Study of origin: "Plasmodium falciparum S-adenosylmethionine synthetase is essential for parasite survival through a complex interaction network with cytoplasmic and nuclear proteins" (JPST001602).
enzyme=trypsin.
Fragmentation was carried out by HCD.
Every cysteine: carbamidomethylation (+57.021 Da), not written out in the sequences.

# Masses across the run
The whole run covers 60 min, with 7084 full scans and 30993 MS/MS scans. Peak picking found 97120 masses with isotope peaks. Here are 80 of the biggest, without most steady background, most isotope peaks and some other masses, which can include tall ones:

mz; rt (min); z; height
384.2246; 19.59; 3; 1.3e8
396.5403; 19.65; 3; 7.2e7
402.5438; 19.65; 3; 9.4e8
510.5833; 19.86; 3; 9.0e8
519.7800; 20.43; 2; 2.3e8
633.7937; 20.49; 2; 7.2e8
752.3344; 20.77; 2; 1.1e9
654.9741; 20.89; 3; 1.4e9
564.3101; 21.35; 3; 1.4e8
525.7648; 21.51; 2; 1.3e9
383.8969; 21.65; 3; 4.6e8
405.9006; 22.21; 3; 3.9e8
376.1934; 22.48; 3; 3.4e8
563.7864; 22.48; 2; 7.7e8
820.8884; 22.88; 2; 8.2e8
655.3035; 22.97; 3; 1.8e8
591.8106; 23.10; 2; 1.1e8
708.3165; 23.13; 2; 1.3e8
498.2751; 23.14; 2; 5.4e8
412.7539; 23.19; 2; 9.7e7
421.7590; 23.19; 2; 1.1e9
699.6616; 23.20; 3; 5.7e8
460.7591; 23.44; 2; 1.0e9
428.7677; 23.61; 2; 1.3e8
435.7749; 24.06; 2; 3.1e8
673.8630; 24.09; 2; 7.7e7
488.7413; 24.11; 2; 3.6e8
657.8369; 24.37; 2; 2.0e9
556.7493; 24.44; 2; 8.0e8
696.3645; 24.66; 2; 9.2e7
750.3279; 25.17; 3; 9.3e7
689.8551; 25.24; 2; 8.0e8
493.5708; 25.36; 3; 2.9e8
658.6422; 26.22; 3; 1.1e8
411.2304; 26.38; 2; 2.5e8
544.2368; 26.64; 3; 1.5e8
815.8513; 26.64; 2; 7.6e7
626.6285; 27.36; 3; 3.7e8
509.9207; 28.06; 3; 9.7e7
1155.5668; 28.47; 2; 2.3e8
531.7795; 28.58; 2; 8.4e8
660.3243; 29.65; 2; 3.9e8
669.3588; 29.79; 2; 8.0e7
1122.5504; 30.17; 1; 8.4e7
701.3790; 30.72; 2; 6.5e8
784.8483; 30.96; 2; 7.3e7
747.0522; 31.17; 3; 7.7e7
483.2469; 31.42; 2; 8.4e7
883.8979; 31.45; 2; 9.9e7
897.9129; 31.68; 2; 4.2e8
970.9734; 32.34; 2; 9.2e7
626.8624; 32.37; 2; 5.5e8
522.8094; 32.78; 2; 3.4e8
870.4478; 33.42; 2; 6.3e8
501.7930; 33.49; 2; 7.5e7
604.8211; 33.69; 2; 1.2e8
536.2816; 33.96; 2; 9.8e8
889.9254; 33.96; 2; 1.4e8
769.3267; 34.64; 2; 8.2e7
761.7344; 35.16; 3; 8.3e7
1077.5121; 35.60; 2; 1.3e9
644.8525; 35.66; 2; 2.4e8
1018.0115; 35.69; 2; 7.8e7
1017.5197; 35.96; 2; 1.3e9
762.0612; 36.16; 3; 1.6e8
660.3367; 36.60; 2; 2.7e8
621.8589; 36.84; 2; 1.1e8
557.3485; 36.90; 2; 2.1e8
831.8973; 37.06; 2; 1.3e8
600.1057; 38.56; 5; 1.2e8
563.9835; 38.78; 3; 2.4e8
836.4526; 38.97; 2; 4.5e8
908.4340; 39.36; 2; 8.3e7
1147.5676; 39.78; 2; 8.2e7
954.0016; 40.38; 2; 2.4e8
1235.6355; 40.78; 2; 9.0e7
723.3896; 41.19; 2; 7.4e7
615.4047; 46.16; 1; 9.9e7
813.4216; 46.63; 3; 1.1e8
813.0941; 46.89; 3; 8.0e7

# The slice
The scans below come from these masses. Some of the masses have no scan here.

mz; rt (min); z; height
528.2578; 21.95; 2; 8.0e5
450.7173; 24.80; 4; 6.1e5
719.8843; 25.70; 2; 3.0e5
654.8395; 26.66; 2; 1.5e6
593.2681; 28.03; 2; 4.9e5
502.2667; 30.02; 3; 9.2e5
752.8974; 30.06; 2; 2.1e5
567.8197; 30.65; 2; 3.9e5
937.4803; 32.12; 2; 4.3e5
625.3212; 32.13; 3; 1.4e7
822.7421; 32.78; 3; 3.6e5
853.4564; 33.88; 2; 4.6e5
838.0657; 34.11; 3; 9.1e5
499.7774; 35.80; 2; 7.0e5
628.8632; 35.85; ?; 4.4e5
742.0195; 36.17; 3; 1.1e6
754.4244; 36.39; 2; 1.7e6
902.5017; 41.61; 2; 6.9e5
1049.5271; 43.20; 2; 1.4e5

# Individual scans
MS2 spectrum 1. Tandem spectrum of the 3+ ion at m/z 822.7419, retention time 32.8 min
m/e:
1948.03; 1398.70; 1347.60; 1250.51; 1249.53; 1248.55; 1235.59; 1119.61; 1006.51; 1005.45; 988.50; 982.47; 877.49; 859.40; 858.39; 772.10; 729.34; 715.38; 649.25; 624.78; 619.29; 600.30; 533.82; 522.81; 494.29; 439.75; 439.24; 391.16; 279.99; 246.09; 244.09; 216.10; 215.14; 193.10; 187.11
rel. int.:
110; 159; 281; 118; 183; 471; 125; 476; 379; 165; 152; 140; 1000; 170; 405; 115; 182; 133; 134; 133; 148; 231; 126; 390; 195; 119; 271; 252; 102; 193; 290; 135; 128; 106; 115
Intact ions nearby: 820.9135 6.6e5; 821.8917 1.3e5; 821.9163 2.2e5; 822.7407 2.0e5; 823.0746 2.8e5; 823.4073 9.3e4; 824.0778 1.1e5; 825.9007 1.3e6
Assignment: KNEDIEEFQDVIEPTNAAYIK 90%
Fragment matches: 216.10 int(TN) | 244.09 int(NE) | 391.16 int(FQD) | 439.24 y8^2 | 494.29 y4 | 600.30 b5 | 624.78 b10^2 | 729.34 b6 | 858.39 b7 | 877.49 y8 | 988.50 y9-H2O | 1005.45 b8 | 1006.51 y9 | 1119.61 y10 | 1248.55 b10 | 1347.60 b11

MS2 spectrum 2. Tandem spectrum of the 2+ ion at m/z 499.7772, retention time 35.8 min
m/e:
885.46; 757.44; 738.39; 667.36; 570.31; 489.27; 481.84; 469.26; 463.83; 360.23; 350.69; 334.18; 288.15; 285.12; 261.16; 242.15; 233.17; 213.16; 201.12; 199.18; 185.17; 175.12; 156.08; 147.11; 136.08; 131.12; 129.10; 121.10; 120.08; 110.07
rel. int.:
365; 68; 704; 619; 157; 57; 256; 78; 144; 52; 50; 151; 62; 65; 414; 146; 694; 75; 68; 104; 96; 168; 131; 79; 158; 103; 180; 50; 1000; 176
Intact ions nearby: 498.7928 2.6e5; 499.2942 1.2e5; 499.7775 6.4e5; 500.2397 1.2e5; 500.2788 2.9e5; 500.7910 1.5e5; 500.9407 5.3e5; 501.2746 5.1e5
Assignment: IFAPTFFR 99%
Fragment matches: 120.08 imm. F | 175.12 y1 | 233.17 a2 | 261.16 b2 | 334.18 y5^2 | 469.26 y3 | 570.31 y4 | 667.36 y5 | 738.39 y6 | 885.46 y7

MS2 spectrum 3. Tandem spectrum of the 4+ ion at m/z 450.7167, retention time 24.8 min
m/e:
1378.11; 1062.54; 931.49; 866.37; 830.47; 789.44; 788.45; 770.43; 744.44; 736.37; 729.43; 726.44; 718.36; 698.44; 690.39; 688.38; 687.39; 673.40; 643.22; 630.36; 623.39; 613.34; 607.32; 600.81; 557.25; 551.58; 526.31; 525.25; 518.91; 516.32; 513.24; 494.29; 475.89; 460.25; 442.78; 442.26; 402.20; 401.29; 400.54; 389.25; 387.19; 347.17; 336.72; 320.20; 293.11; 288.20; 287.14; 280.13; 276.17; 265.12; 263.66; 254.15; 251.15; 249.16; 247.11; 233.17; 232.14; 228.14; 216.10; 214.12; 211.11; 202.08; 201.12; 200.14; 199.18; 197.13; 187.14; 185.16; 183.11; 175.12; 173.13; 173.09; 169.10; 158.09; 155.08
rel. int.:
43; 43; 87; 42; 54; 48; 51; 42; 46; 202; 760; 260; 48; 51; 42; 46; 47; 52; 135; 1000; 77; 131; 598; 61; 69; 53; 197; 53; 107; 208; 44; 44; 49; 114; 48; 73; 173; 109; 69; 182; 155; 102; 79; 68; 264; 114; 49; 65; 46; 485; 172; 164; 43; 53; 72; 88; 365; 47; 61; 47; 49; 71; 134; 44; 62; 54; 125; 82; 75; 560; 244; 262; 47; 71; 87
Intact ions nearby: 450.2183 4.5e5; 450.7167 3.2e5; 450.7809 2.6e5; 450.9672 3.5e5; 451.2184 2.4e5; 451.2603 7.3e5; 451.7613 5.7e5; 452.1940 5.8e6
Assignment: LNEEDHMYEIHLTR 99%
Fragment matches: 158.09 y1-NH3 | 175.12 y1 | 200.14 a2 | 211.11 b2-NH3 | 228.14 b2 | 263.66 y4^2 | 276.17 y2 | 320.20 y5^2 | 389.25 y3 | 400.54 y9^3 | 526.31 y4 | 931.49 y7 | 1062.54 y8

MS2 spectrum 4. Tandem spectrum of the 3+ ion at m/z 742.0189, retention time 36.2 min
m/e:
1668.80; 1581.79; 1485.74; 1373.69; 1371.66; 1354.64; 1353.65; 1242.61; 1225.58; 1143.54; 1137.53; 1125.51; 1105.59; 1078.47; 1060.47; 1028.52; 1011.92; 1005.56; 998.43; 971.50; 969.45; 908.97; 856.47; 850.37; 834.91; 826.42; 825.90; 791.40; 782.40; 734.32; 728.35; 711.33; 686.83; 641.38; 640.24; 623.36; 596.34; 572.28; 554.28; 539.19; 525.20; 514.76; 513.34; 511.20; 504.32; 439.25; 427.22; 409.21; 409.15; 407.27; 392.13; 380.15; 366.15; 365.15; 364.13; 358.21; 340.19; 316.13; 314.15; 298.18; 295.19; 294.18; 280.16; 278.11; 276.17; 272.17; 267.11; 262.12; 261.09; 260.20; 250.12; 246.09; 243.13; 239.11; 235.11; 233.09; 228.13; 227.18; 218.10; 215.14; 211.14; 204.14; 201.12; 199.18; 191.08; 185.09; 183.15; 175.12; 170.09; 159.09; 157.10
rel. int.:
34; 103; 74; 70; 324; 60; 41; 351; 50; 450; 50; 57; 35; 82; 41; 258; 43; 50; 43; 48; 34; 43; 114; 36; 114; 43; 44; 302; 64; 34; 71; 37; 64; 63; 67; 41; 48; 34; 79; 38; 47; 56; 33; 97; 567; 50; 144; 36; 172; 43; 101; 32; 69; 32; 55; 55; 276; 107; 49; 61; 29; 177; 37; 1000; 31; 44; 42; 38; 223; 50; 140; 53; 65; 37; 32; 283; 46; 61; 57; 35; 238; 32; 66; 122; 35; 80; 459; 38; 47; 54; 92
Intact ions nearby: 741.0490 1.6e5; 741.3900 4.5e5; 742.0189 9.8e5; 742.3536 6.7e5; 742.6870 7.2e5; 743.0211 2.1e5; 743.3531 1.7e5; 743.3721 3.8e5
Assignment: YNMFSPIEVN[+0.9840]GDNTHPLFK 99%
Fragment matches: 157.10 int(SP-CO) | 183.15 int(PI-CO) | 185.09 int(SP) | 204.14 y3^2 | 211.14 int(PI) | 215.14 int(IE-CO) | 218.10 int(NM-CO) | 235.11 int(FS) | 239.11 int(TH) | 243.13 int(IE) | 246.09 int(NM) | 250.12 a2 | 261.09 b2-NH3 | 276.17 y2-H2O | 278.11 b2 | 294.18 y2 | 298.18 int(SPI) | 340.19 int(PIE) | 358.21 int(PLF) | 366.15 int(MFS) | 392.13 b3-NH3 | 407.27 y3 | 409.15 b3 | 427.22 int(SPIE) | 439.25 int(PIEV) | 504.32 y4 | 514.76 y9^2 | 539.19 b4-NH3 | 554.28 int(PIEVN[+0.9840]) | 572.28 y10^2 | 641.38 y5 | 782.40 y14-H2O^2 | 791.40 y14^2 | 825.90 y15-H2O^2 | 834.91 y15^2 | 856.47 y7 | 971.50 y8 | 1028.52 y9 | 1143.54 y10 | 1225.58 y11-NH3 | 1242.61 y11 | 1353.65 y12-H2O | 1354.64 y12-NH3 | 1371.66 y12 | 1581.79 y14

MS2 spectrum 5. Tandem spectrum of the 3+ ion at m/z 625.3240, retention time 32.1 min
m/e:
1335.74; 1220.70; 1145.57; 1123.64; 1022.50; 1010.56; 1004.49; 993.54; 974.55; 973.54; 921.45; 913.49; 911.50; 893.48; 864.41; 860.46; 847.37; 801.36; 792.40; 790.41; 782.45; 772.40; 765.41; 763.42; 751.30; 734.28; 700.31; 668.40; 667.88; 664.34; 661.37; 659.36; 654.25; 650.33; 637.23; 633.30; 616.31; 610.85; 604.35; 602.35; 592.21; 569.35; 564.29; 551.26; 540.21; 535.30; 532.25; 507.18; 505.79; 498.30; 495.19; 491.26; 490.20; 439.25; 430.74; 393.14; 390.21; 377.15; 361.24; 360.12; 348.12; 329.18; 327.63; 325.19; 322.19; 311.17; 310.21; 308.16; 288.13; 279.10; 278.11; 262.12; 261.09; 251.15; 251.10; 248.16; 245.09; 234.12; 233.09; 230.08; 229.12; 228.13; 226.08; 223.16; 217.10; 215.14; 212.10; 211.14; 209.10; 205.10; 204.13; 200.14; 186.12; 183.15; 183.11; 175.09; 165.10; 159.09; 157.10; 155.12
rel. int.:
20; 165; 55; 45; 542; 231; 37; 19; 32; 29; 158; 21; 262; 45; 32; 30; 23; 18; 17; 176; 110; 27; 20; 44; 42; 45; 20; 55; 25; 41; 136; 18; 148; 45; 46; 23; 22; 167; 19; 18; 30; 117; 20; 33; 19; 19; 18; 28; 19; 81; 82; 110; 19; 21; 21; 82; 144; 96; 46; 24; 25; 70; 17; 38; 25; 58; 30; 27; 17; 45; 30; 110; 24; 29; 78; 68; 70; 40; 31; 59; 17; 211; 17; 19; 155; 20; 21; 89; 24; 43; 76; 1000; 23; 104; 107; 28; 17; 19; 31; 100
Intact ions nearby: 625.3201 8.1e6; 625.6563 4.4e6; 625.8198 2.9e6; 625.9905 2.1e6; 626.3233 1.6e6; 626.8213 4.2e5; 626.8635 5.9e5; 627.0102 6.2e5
Assignment: FNDYNPLVENVAHITK 99%
Fragment matches: 234.12 a2 | 245.09 b2-NH3 | 248.16 y2 | 262.12 b2 | 310.21 int(PLV) | 322.19 int(AHI) | 325.19 int(NPL) | 360.12 b3-NH3 | 361.24 y3 | 377.15 b3 | 393.14 int(NDY) | 490.20 int(DYNP) | 498.30 y4 | 505.79 y9^2 | 507.18 int(NDYN) | 540.21 b4 | 569.35 y5 | 602.35 y11-NH3^2 | 610.85 y11^2 | 637.23 b5-NH3 | 654.25 b5 | 659.36 y12-NH3^2 | 667.88 y12^2 | 668.40 y6 | 734.28 b6-NH3 | 751.30 b6 | 782.45 y7 | 847.37 b7-NH3 | 864.41 b15^2 | 893.48 y8-H2O | 911.50 y8 | 993.54 y9-NH3 | 1010.56 y9 | 1123.64 y10 | 1220.70 y11
Apparently also in the isolation window: NITMEGLTWGK/2 at m/z 625.32, with 204.13 y2 | 228.13 b2 | 329.18 b3 | 390.21 y3 | 491.26 y4 | 604.35 y5 | 661.37 y6 | 790.41 y7 | 921.45 y8 | 1022.50 y9

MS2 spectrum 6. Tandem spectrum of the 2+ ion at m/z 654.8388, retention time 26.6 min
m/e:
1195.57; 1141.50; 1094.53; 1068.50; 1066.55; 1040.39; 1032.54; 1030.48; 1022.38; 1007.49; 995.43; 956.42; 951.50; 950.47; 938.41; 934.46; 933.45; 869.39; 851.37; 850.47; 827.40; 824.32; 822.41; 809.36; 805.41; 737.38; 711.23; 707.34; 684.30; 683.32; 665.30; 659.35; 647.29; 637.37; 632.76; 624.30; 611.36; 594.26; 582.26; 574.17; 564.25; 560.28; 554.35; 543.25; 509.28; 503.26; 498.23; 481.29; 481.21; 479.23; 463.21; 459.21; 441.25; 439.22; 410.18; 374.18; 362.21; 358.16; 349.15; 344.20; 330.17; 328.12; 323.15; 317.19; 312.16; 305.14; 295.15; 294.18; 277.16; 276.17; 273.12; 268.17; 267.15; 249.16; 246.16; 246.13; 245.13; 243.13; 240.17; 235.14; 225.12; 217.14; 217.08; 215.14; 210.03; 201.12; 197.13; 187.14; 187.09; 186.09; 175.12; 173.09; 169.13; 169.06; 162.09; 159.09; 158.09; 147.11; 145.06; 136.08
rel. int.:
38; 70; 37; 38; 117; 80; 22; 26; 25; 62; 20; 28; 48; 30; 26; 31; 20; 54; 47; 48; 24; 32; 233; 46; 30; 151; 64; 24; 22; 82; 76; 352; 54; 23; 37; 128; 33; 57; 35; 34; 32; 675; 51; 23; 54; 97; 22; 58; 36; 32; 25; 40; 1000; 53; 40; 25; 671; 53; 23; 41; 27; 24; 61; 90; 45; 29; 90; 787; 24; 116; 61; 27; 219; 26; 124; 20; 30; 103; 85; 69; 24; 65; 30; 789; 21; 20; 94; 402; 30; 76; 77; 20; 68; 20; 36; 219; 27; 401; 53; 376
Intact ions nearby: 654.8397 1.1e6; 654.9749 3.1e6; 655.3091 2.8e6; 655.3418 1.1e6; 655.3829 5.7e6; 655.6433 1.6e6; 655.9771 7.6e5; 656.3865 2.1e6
Assignment: LEDTIIGQYEK 99%
Fragment matches: 136.08 imm. Y | 147.11 y1 | 215.14 a2 | 225.12 b2-H2O | 243.13 b2 | 330.17 a3 | 349.15 int(GQY) | 358.16 b3 | 439.22 y3 | 459.21 b4 | 624.30 y5 | 737.38 y6 | 850.47 y7 | 1066.55 y9 | 1195.57 y10
Apparently also in the isolation window: NAHSATTWSGQYVGGAEAR/3 at m/z 654.98, with 175.12 y1 | 186.09 b2 | 246.16 y2 | 323.15 b3 | 410.18 b4 | 481.21 b5 | 503.26 y5 | 560.28 y6 | 582.26 b6 | 659.35 y7 | 683.32 b7 | 822.41 y8 | 869.39 b8 | 950.47 y9 | 956.42 b9 | 1007.49 y10 | 1094.53 y11 | 1141.50 b11

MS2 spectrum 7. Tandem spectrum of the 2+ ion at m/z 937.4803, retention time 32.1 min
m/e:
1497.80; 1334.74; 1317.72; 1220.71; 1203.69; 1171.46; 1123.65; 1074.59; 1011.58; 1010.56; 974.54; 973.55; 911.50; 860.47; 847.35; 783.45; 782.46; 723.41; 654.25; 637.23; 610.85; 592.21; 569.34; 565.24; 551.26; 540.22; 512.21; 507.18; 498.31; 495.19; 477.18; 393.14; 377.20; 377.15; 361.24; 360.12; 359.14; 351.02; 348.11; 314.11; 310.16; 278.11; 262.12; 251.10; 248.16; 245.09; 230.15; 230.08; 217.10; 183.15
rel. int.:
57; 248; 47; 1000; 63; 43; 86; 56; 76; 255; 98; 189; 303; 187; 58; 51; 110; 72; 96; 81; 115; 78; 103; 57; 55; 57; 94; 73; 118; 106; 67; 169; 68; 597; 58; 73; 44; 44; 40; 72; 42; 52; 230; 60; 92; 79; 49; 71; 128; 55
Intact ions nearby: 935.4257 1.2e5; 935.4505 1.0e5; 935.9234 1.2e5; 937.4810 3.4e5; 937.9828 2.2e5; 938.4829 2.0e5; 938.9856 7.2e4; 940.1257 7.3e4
The same neutral mass as scan 5, at another charge and at about the same time. Shared peaks include scan 5's y4, y5, y7, y8, y9, y10, y11 and y11^2.
Assignment: FNDYNPLVENVAHITK 99%
Fragment matches: 230.08 int(ND) | 230.15 y2-H2O | 245.09 b2-NH3 | 248.16 y2 | 262.12 b2 | 278.11 int(YN) | 359.14 b3-H2O | 360.12 b3-NH3 | 361.24 y3 | 377.15 b3 | 393.14 int(NDY) | 498.31 y4 | 507.18 int(NDYN) | 569.34 y5 | 610.85 y11^2 | 637.23 b5-NH3 | 654.25 b5 | 782.46 y7 | 847.35 b7-NH3 | 911.50 y8 | 1010.56 y9 | 1123.65 y10 | 1203.69 y11-NH3 | 1220.71 y11 | 1317.72 y12-NH3 | 1334.74 y12 | 1497.80 y13

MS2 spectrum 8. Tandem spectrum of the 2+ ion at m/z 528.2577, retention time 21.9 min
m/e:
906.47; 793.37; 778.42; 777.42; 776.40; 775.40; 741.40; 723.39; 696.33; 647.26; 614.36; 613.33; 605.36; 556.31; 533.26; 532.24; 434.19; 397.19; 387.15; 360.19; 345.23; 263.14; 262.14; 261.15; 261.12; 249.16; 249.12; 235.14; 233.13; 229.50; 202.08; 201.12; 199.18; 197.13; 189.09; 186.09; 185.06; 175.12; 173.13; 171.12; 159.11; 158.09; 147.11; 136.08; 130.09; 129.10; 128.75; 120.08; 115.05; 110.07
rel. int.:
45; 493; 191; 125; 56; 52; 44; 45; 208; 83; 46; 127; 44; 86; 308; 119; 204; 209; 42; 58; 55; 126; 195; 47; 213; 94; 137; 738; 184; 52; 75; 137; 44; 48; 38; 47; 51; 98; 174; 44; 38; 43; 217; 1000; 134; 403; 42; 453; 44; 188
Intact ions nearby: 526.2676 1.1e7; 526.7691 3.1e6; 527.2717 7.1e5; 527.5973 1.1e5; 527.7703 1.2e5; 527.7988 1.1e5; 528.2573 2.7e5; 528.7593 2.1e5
Assignment: YVPYVGDDK 99%
Fragment matches: 129.10 y1-H2O | 130.09 y1-NH3 | 136.08 imm. Y | 147.11 y1 | 197.13 int(VP) | 233.13 int(PY-CO) | 235.14 a2 | 261.12 int(PY) | 262.14 y2 | 263.14 b2 | 360.19 b3 | 397.19 y7^2 | 434.19 y4 | 532.24 int(PYVGD) | 533.26 y5 | 647.26 int(PYVGDD) | 696.33 y6 | 793.37 y7

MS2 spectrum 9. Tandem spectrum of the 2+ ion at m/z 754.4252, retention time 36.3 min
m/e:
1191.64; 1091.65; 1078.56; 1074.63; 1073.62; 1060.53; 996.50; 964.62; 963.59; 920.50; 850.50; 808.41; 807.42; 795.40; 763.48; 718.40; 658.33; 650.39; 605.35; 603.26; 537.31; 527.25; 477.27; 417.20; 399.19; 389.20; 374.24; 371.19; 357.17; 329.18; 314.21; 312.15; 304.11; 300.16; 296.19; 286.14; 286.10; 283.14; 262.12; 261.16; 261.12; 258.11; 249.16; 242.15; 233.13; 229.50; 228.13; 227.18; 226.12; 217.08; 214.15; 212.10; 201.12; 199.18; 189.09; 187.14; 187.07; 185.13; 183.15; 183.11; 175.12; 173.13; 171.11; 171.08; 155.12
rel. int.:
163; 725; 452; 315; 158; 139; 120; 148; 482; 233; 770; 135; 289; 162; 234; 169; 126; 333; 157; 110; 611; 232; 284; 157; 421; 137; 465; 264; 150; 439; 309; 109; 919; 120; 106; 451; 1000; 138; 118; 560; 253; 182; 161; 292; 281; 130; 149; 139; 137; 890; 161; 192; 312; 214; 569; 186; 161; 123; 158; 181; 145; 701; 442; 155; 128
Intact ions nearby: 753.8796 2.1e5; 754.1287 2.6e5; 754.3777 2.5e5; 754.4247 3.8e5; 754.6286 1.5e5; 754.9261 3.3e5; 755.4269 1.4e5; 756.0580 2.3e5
Assignment: SESIQISILYINK 99%
Fragment matches: 173.13 int(SI-CO) | 183.11 int(SI-H2O) | 189.09 a2 | 201.12 int(SI) | 214.15 int(IQ-CO) | 217.08 b2 | 228.13 int(IN) | 242.15 int(IQ) | 261.16 y2 | 286.10 b3-H2O | 304.11 b3 | 314.21 int(ISI) | 329.18 int(SIQ) | 374.24 y3 | 389.20 a4 | 399.19 b4-H2O | 417.20 b4 | 477.27 int(SILY) | 527.25 b5-H2O | 537.31 y4 | 650.39 y5 | 763.48 y6 | 850.50 y7 | 963.59 y8 | 1073.62 y9-H2O | 1074.63 y9-NH3 | 1091.65 y9

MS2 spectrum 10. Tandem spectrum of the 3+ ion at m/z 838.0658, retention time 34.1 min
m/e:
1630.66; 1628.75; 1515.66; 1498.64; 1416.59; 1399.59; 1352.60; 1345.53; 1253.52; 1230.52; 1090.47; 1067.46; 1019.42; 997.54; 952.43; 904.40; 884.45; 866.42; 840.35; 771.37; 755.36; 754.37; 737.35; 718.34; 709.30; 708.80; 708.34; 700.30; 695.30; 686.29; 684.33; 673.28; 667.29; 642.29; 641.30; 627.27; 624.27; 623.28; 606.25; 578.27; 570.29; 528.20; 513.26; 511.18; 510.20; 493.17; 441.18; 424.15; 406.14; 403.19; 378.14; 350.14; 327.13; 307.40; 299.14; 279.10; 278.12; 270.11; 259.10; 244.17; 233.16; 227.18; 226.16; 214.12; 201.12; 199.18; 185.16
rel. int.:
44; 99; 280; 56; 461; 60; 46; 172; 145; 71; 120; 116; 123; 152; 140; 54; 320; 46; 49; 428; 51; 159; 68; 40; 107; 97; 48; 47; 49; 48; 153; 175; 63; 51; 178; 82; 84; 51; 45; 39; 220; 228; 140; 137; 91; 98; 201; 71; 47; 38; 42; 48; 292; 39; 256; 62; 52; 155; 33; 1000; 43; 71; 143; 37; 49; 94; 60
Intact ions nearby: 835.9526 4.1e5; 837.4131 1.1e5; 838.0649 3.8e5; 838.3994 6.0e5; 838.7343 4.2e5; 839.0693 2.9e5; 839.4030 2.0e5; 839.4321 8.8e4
Assignment: YYNFNHIDYDAVLLSNGPGDPK 99%
Fragment matches: 199.18 int(LL-CO) | 201.12 int(LS) | 226.16 y2-H2O | 227.18 int(LL) | 244.17 y2 | 259.10 int(SNG) | 270.11 int(PGD) | 279.10 int(DY) | 299.14 a2 | 327.13 b2 | 350.14 int(YDA) | 424.15 b3-NH3 | 441.18 b3 | 513.26 y5 | 570.29 y6 | 667.29 y7-NH3 | 673.28 b10^2 | 684.33 y7 | 708.80 b11^2 | 709.30 b11^2 M+1 | 771.37 y8 | 884.45 y9 | 952.43 b7 | 997.54 y10 | 1067.46 b8 | 1230.52 b9 | 1345.53 b10 | 1416.59 b11 | 1498.64 b12-NH3 | 1515.66 b12 | 1628.75 b13

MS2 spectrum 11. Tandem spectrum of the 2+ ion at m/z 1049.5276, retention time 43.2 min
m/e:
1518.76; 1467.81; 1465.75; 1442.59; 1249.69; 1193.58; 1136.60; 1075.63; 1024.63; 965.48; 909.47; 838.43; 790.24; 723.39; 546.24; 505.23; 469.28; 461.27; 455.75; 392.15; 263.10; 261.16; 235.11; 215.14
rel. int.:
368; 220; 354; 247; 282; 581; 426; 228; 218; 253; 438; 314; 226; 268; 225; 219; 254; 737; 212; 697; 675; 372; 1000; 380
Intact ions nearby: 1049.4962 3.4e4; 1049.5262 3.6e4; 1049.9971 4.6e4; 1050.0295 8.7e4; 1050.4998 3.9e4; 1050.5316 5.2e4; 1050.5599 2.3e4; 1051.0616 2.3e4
Assignment: DFELQDTLNIADYVSLNK 99%
Fragment matches: 215.14 int(TL) | 235.11 a2 | 261.16 y2 | 263.10 b2 | 392.15 b3 | 461.27 y4 | 505.23 b4 | 838.43 y7 | 909.47 y8 | 1136.60 y10 | 1249.69 y11 | 1465.75 y13

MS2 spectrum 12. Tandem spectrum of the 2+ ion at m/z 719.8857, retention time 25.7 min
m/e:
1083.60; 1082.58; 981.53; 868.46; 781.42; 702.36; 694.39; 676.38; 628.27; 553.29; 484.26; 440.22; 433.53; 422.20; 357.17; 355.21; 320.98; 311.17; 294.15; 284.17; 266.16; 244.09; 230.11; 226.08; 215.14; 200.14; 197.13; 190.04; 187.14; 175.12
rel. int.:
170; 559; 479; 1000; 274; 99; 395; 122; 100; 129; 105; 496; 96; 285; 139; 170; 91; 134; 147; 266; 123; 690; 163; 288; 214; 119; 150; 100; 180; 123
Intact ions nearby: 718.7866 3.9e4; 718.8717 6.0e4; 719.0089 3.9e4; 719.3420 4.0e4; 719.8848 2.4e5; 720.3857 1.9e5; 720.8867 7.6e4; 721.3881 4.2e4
Assignment: ENLTISSPLEAHK 99%
Fragment matches: 187.14 int(LT-CO) | 197.13 int(LT-H2O) | 215.14 int(LT) | 226.08 b2-H2O | 244.09 b2 | 266.16 y2-H2O | 284.17 y2 | 355.21 y3 | 357.17 b3 | 440.22 b4-H2O | 484.26 y4 | 553.29 b5-H2O | 676.38 y6-H2O | 694.39 y6 | 781.42 y7 | 868.46 y8 | 981.53 y9 | 1082.58 y10

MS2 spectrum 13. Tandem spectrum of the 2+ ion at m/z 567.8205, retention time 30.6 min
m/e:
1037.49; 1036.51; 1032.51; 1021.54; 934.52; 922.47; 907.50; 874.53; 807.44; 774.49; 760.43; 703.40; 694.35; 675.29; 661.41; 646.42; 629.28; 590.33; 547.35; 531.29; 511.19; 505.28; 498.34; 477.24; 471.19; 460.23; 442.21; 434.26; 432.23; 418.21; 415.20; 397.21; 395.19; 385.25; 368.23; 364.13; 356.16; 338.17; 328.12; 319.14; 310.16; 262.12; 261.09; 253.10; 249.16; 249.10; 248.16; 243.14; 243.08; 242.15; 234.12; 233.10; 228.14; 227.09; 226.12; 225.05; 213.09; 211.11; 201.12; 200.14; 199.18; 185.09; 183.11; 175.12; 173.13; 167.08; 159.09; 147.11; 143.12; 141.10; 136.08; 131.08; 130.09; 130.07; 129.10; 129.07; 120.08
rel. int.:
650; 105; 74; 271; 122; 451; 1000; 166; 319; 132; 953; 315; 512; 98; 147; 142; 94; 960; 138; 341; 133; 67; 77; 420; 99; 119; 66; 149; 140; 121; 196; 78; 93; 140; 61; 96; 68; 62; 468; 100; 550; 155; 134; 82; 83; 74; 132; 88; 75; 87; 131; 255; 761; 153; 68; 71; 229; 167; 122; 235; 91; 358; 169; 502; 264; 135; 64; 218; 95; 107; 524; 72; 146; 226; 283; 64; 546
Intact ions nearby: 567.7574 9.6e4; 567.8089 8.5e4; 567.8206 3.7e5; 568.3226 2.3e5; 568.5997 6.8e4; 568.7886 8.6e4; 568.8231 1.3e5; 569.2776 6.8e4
Assignment: INFGIISSQR 99%
Fragment matches: 120.08 imm. F | 175.12 y1 | 200.14 a2 | 211.11 b2-NH3 | 228.14 b2 | 415.20 b4-NH3 | 432.23 b4 | 477.24 y4 | 590.33 y5 | 703.40 y6 | 760.43 y7 | 907.50 y8 | 1021.54 y9

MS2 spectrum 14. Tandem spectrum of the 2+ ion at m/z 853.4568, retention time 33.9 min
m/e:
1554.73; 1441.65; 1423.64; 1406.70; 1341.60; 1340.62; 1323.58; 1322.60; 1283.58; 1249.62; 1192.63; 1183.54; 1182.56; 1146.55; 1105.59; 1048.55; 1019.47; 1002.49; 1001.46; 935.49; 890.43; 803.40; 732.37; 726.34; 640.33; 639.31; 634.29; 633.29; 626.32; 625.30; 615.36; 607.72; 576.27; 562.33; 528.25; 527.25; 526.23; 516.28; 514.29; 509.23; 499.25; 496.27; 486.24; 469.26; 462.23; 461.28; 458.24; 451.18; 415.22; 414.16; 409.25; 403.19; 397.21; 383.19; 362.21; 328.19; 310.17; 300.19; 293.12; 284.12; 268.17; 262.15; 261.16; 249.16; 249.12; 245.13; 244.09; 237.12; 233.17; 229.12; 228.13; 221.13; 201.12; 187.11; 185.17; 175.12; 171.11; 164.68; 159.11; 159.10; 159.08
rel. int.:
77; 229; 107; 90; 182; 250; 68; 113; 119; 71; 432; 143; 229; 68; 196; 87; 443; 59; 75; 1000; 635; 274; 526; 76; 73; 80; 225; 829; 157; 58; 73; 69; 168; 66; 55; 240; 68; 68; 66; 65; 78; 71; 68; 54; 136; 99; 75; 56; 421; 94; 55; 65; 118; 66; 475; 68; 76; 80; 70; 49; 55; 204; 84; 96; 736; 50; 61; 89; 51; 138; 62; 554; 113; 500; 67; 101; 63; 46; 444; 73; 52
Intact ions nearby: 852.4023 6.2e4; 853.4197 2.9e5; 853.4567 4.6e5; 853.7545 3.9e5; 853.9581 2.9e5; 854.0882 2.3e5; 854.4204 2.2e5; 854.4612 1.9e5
Assignment: SVLDVSGLPSDNIVYK 99%
Fragment matches: 159.11 a2 | 187.11 b2 | 268.17 int(GLP) | 300.19 b3 | 310.17 y2 | 328.19 int(VLD) | 397.21 b4-H2O | 409.25 y3 | 414.16 int(PSDN) | 415.22 b4 | 496.27 b5-H2O | 514.29 b5 | 516.28 y9-NH3^2 | 626.32 int(PSDNIV) | 640.33 b7-H2O | 935.49 y8 | 1048.55 y9 | 1105.59 y10 | 1192.63 y11 | 1406.70 y13

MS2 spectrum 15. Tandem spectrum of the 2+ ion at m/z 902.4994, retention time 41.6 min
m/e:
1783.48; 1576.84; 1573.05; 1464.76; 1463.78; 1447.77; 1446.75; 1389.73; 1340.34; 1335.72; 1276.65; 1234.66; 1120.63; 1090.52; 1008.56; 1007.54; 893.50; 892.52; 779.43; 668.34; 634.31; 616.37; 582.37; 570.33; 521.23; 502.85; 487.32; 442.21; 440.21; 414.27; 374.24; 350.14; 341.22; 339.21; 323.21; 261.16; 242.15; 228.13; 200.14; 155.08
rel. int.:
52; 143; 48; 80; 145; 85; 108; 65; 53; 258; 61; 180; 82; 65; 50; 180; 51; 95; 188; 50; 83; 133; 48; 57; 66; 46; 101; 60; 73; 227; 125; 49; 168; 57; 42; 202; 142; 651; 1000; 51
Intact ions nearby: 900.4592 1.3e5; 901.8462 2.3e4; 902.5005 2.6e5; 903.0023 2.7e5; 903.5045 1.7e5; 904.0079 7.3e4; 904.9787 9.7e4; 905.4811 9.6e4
Assignment: NILQTNIDIYELINK 99%
Fragment matches: 200.14 a2 | 228.13 b2 | 242.15 int(LQ) | 261.16 y2 | 323.21 b3-H2O | 341.22 b3 | 374.24 y3 | 487.32 y4 | 521.23 int(DIYE) | 570.33 b5 | 616.37 y5 | 779.43 y6 | 892.52 y7 | 893.50 prec-H2O^2 | 1007.54 y8 | 1120.63 y9 | 1234.66 y10 | 1335.72 y11 | 1446.75 y12-NH3 | 1463.78 y12 | 1576.84 y13

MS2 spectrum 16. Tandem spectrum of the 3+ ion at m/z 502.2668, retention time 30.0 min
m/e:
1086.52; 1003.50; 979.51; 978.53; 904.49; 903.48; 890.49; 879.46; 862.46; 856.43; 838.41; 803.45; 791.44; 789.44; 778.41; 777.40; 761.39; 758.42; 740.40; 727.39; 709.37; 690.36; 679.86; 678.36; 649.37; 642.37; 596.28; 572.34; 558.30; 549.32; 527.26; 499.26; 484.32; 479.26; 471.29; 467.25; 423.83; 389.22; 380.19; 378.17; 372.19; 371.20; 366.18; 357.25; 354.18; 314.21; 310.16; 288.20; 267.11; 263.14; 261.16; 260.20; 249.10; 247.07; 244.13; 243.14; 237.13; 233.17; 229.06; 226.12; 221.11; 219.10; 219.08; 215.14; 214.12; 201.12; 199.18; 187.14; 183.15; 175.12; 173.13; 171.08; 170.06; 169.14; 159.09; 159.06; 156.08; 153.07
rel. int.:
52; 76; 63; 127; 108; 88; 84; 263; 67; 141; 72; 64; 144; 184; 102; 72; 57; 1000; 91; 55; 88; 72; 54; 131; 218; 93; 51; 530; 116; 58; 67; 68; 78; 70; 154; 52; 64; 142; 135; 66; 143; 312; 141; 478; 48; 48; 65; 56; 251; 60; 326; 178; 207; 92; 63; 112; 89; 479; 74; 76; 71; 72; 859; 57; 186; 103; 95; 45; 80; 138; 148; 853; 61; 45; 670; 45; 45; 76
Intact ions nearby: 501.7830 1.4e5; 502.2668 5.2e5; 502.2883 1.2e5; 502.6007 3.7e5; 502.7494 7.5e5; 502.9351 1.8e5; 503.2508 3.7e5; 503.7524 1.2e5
Assignment: FIEHVTEFLQNK 99%
Fragment matches: 233.17 a2 | 244.13 y2-NH3 | 261.16 b2 | 366.18 int(EHV) | 371.20 y3-H2O | 372.19 b3-H2O | 378.17 int(TEF) | 380.19 int(IEH) | 389.22 y3 | 479.26 int(IEHV) | 527.26 b4 | 558.30 y9^2 | 649.37 y5 | 709.37 b6-H2O | 761.39 y6-NH3 | 778.41 y6 | 838.41 b7-H2O | 856.43 b7 | 879.46 y7 | 978.53 y8 | 1003.50 b8

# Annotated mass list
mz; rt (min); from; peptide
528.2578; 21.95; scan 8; YVPYVGDDK
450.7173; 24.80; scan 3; LNEEDHMYEIHLTR
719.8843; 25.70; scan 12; ENLTISSPLEAHK
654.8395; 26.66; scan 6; LEDTIIGQYEK
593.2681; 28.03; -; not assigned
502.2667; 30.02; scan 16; FIEHVTEFLQNK
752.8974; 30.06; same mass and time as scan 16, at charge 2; FIEHVTEFLQNK
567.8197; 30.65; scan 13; INFGIISSQR
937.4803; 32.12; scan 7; FNDYNPLVENVAHITK
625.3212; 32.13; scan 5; FNDYNPLVENVAHITK
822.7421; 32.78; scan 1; KNEDIEEFQDVIEPTNAAYIK
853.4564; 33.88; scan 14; SVLDVSGLPSDNIVYK
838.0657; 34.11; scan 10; YYNFNHIDYDAVLLSNGPGDPK
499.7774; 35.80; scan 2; IFAPTFFR
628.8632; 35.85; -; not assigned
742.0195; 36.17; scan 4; YNMFSPIEVN[+0.9840]GDNTHPLFK
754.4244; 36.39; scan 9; SESIQISILYINK
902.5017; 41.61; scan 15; NILQTNIDIYELINK
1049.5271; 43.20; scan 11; DFELQDTLNIADYVSLNK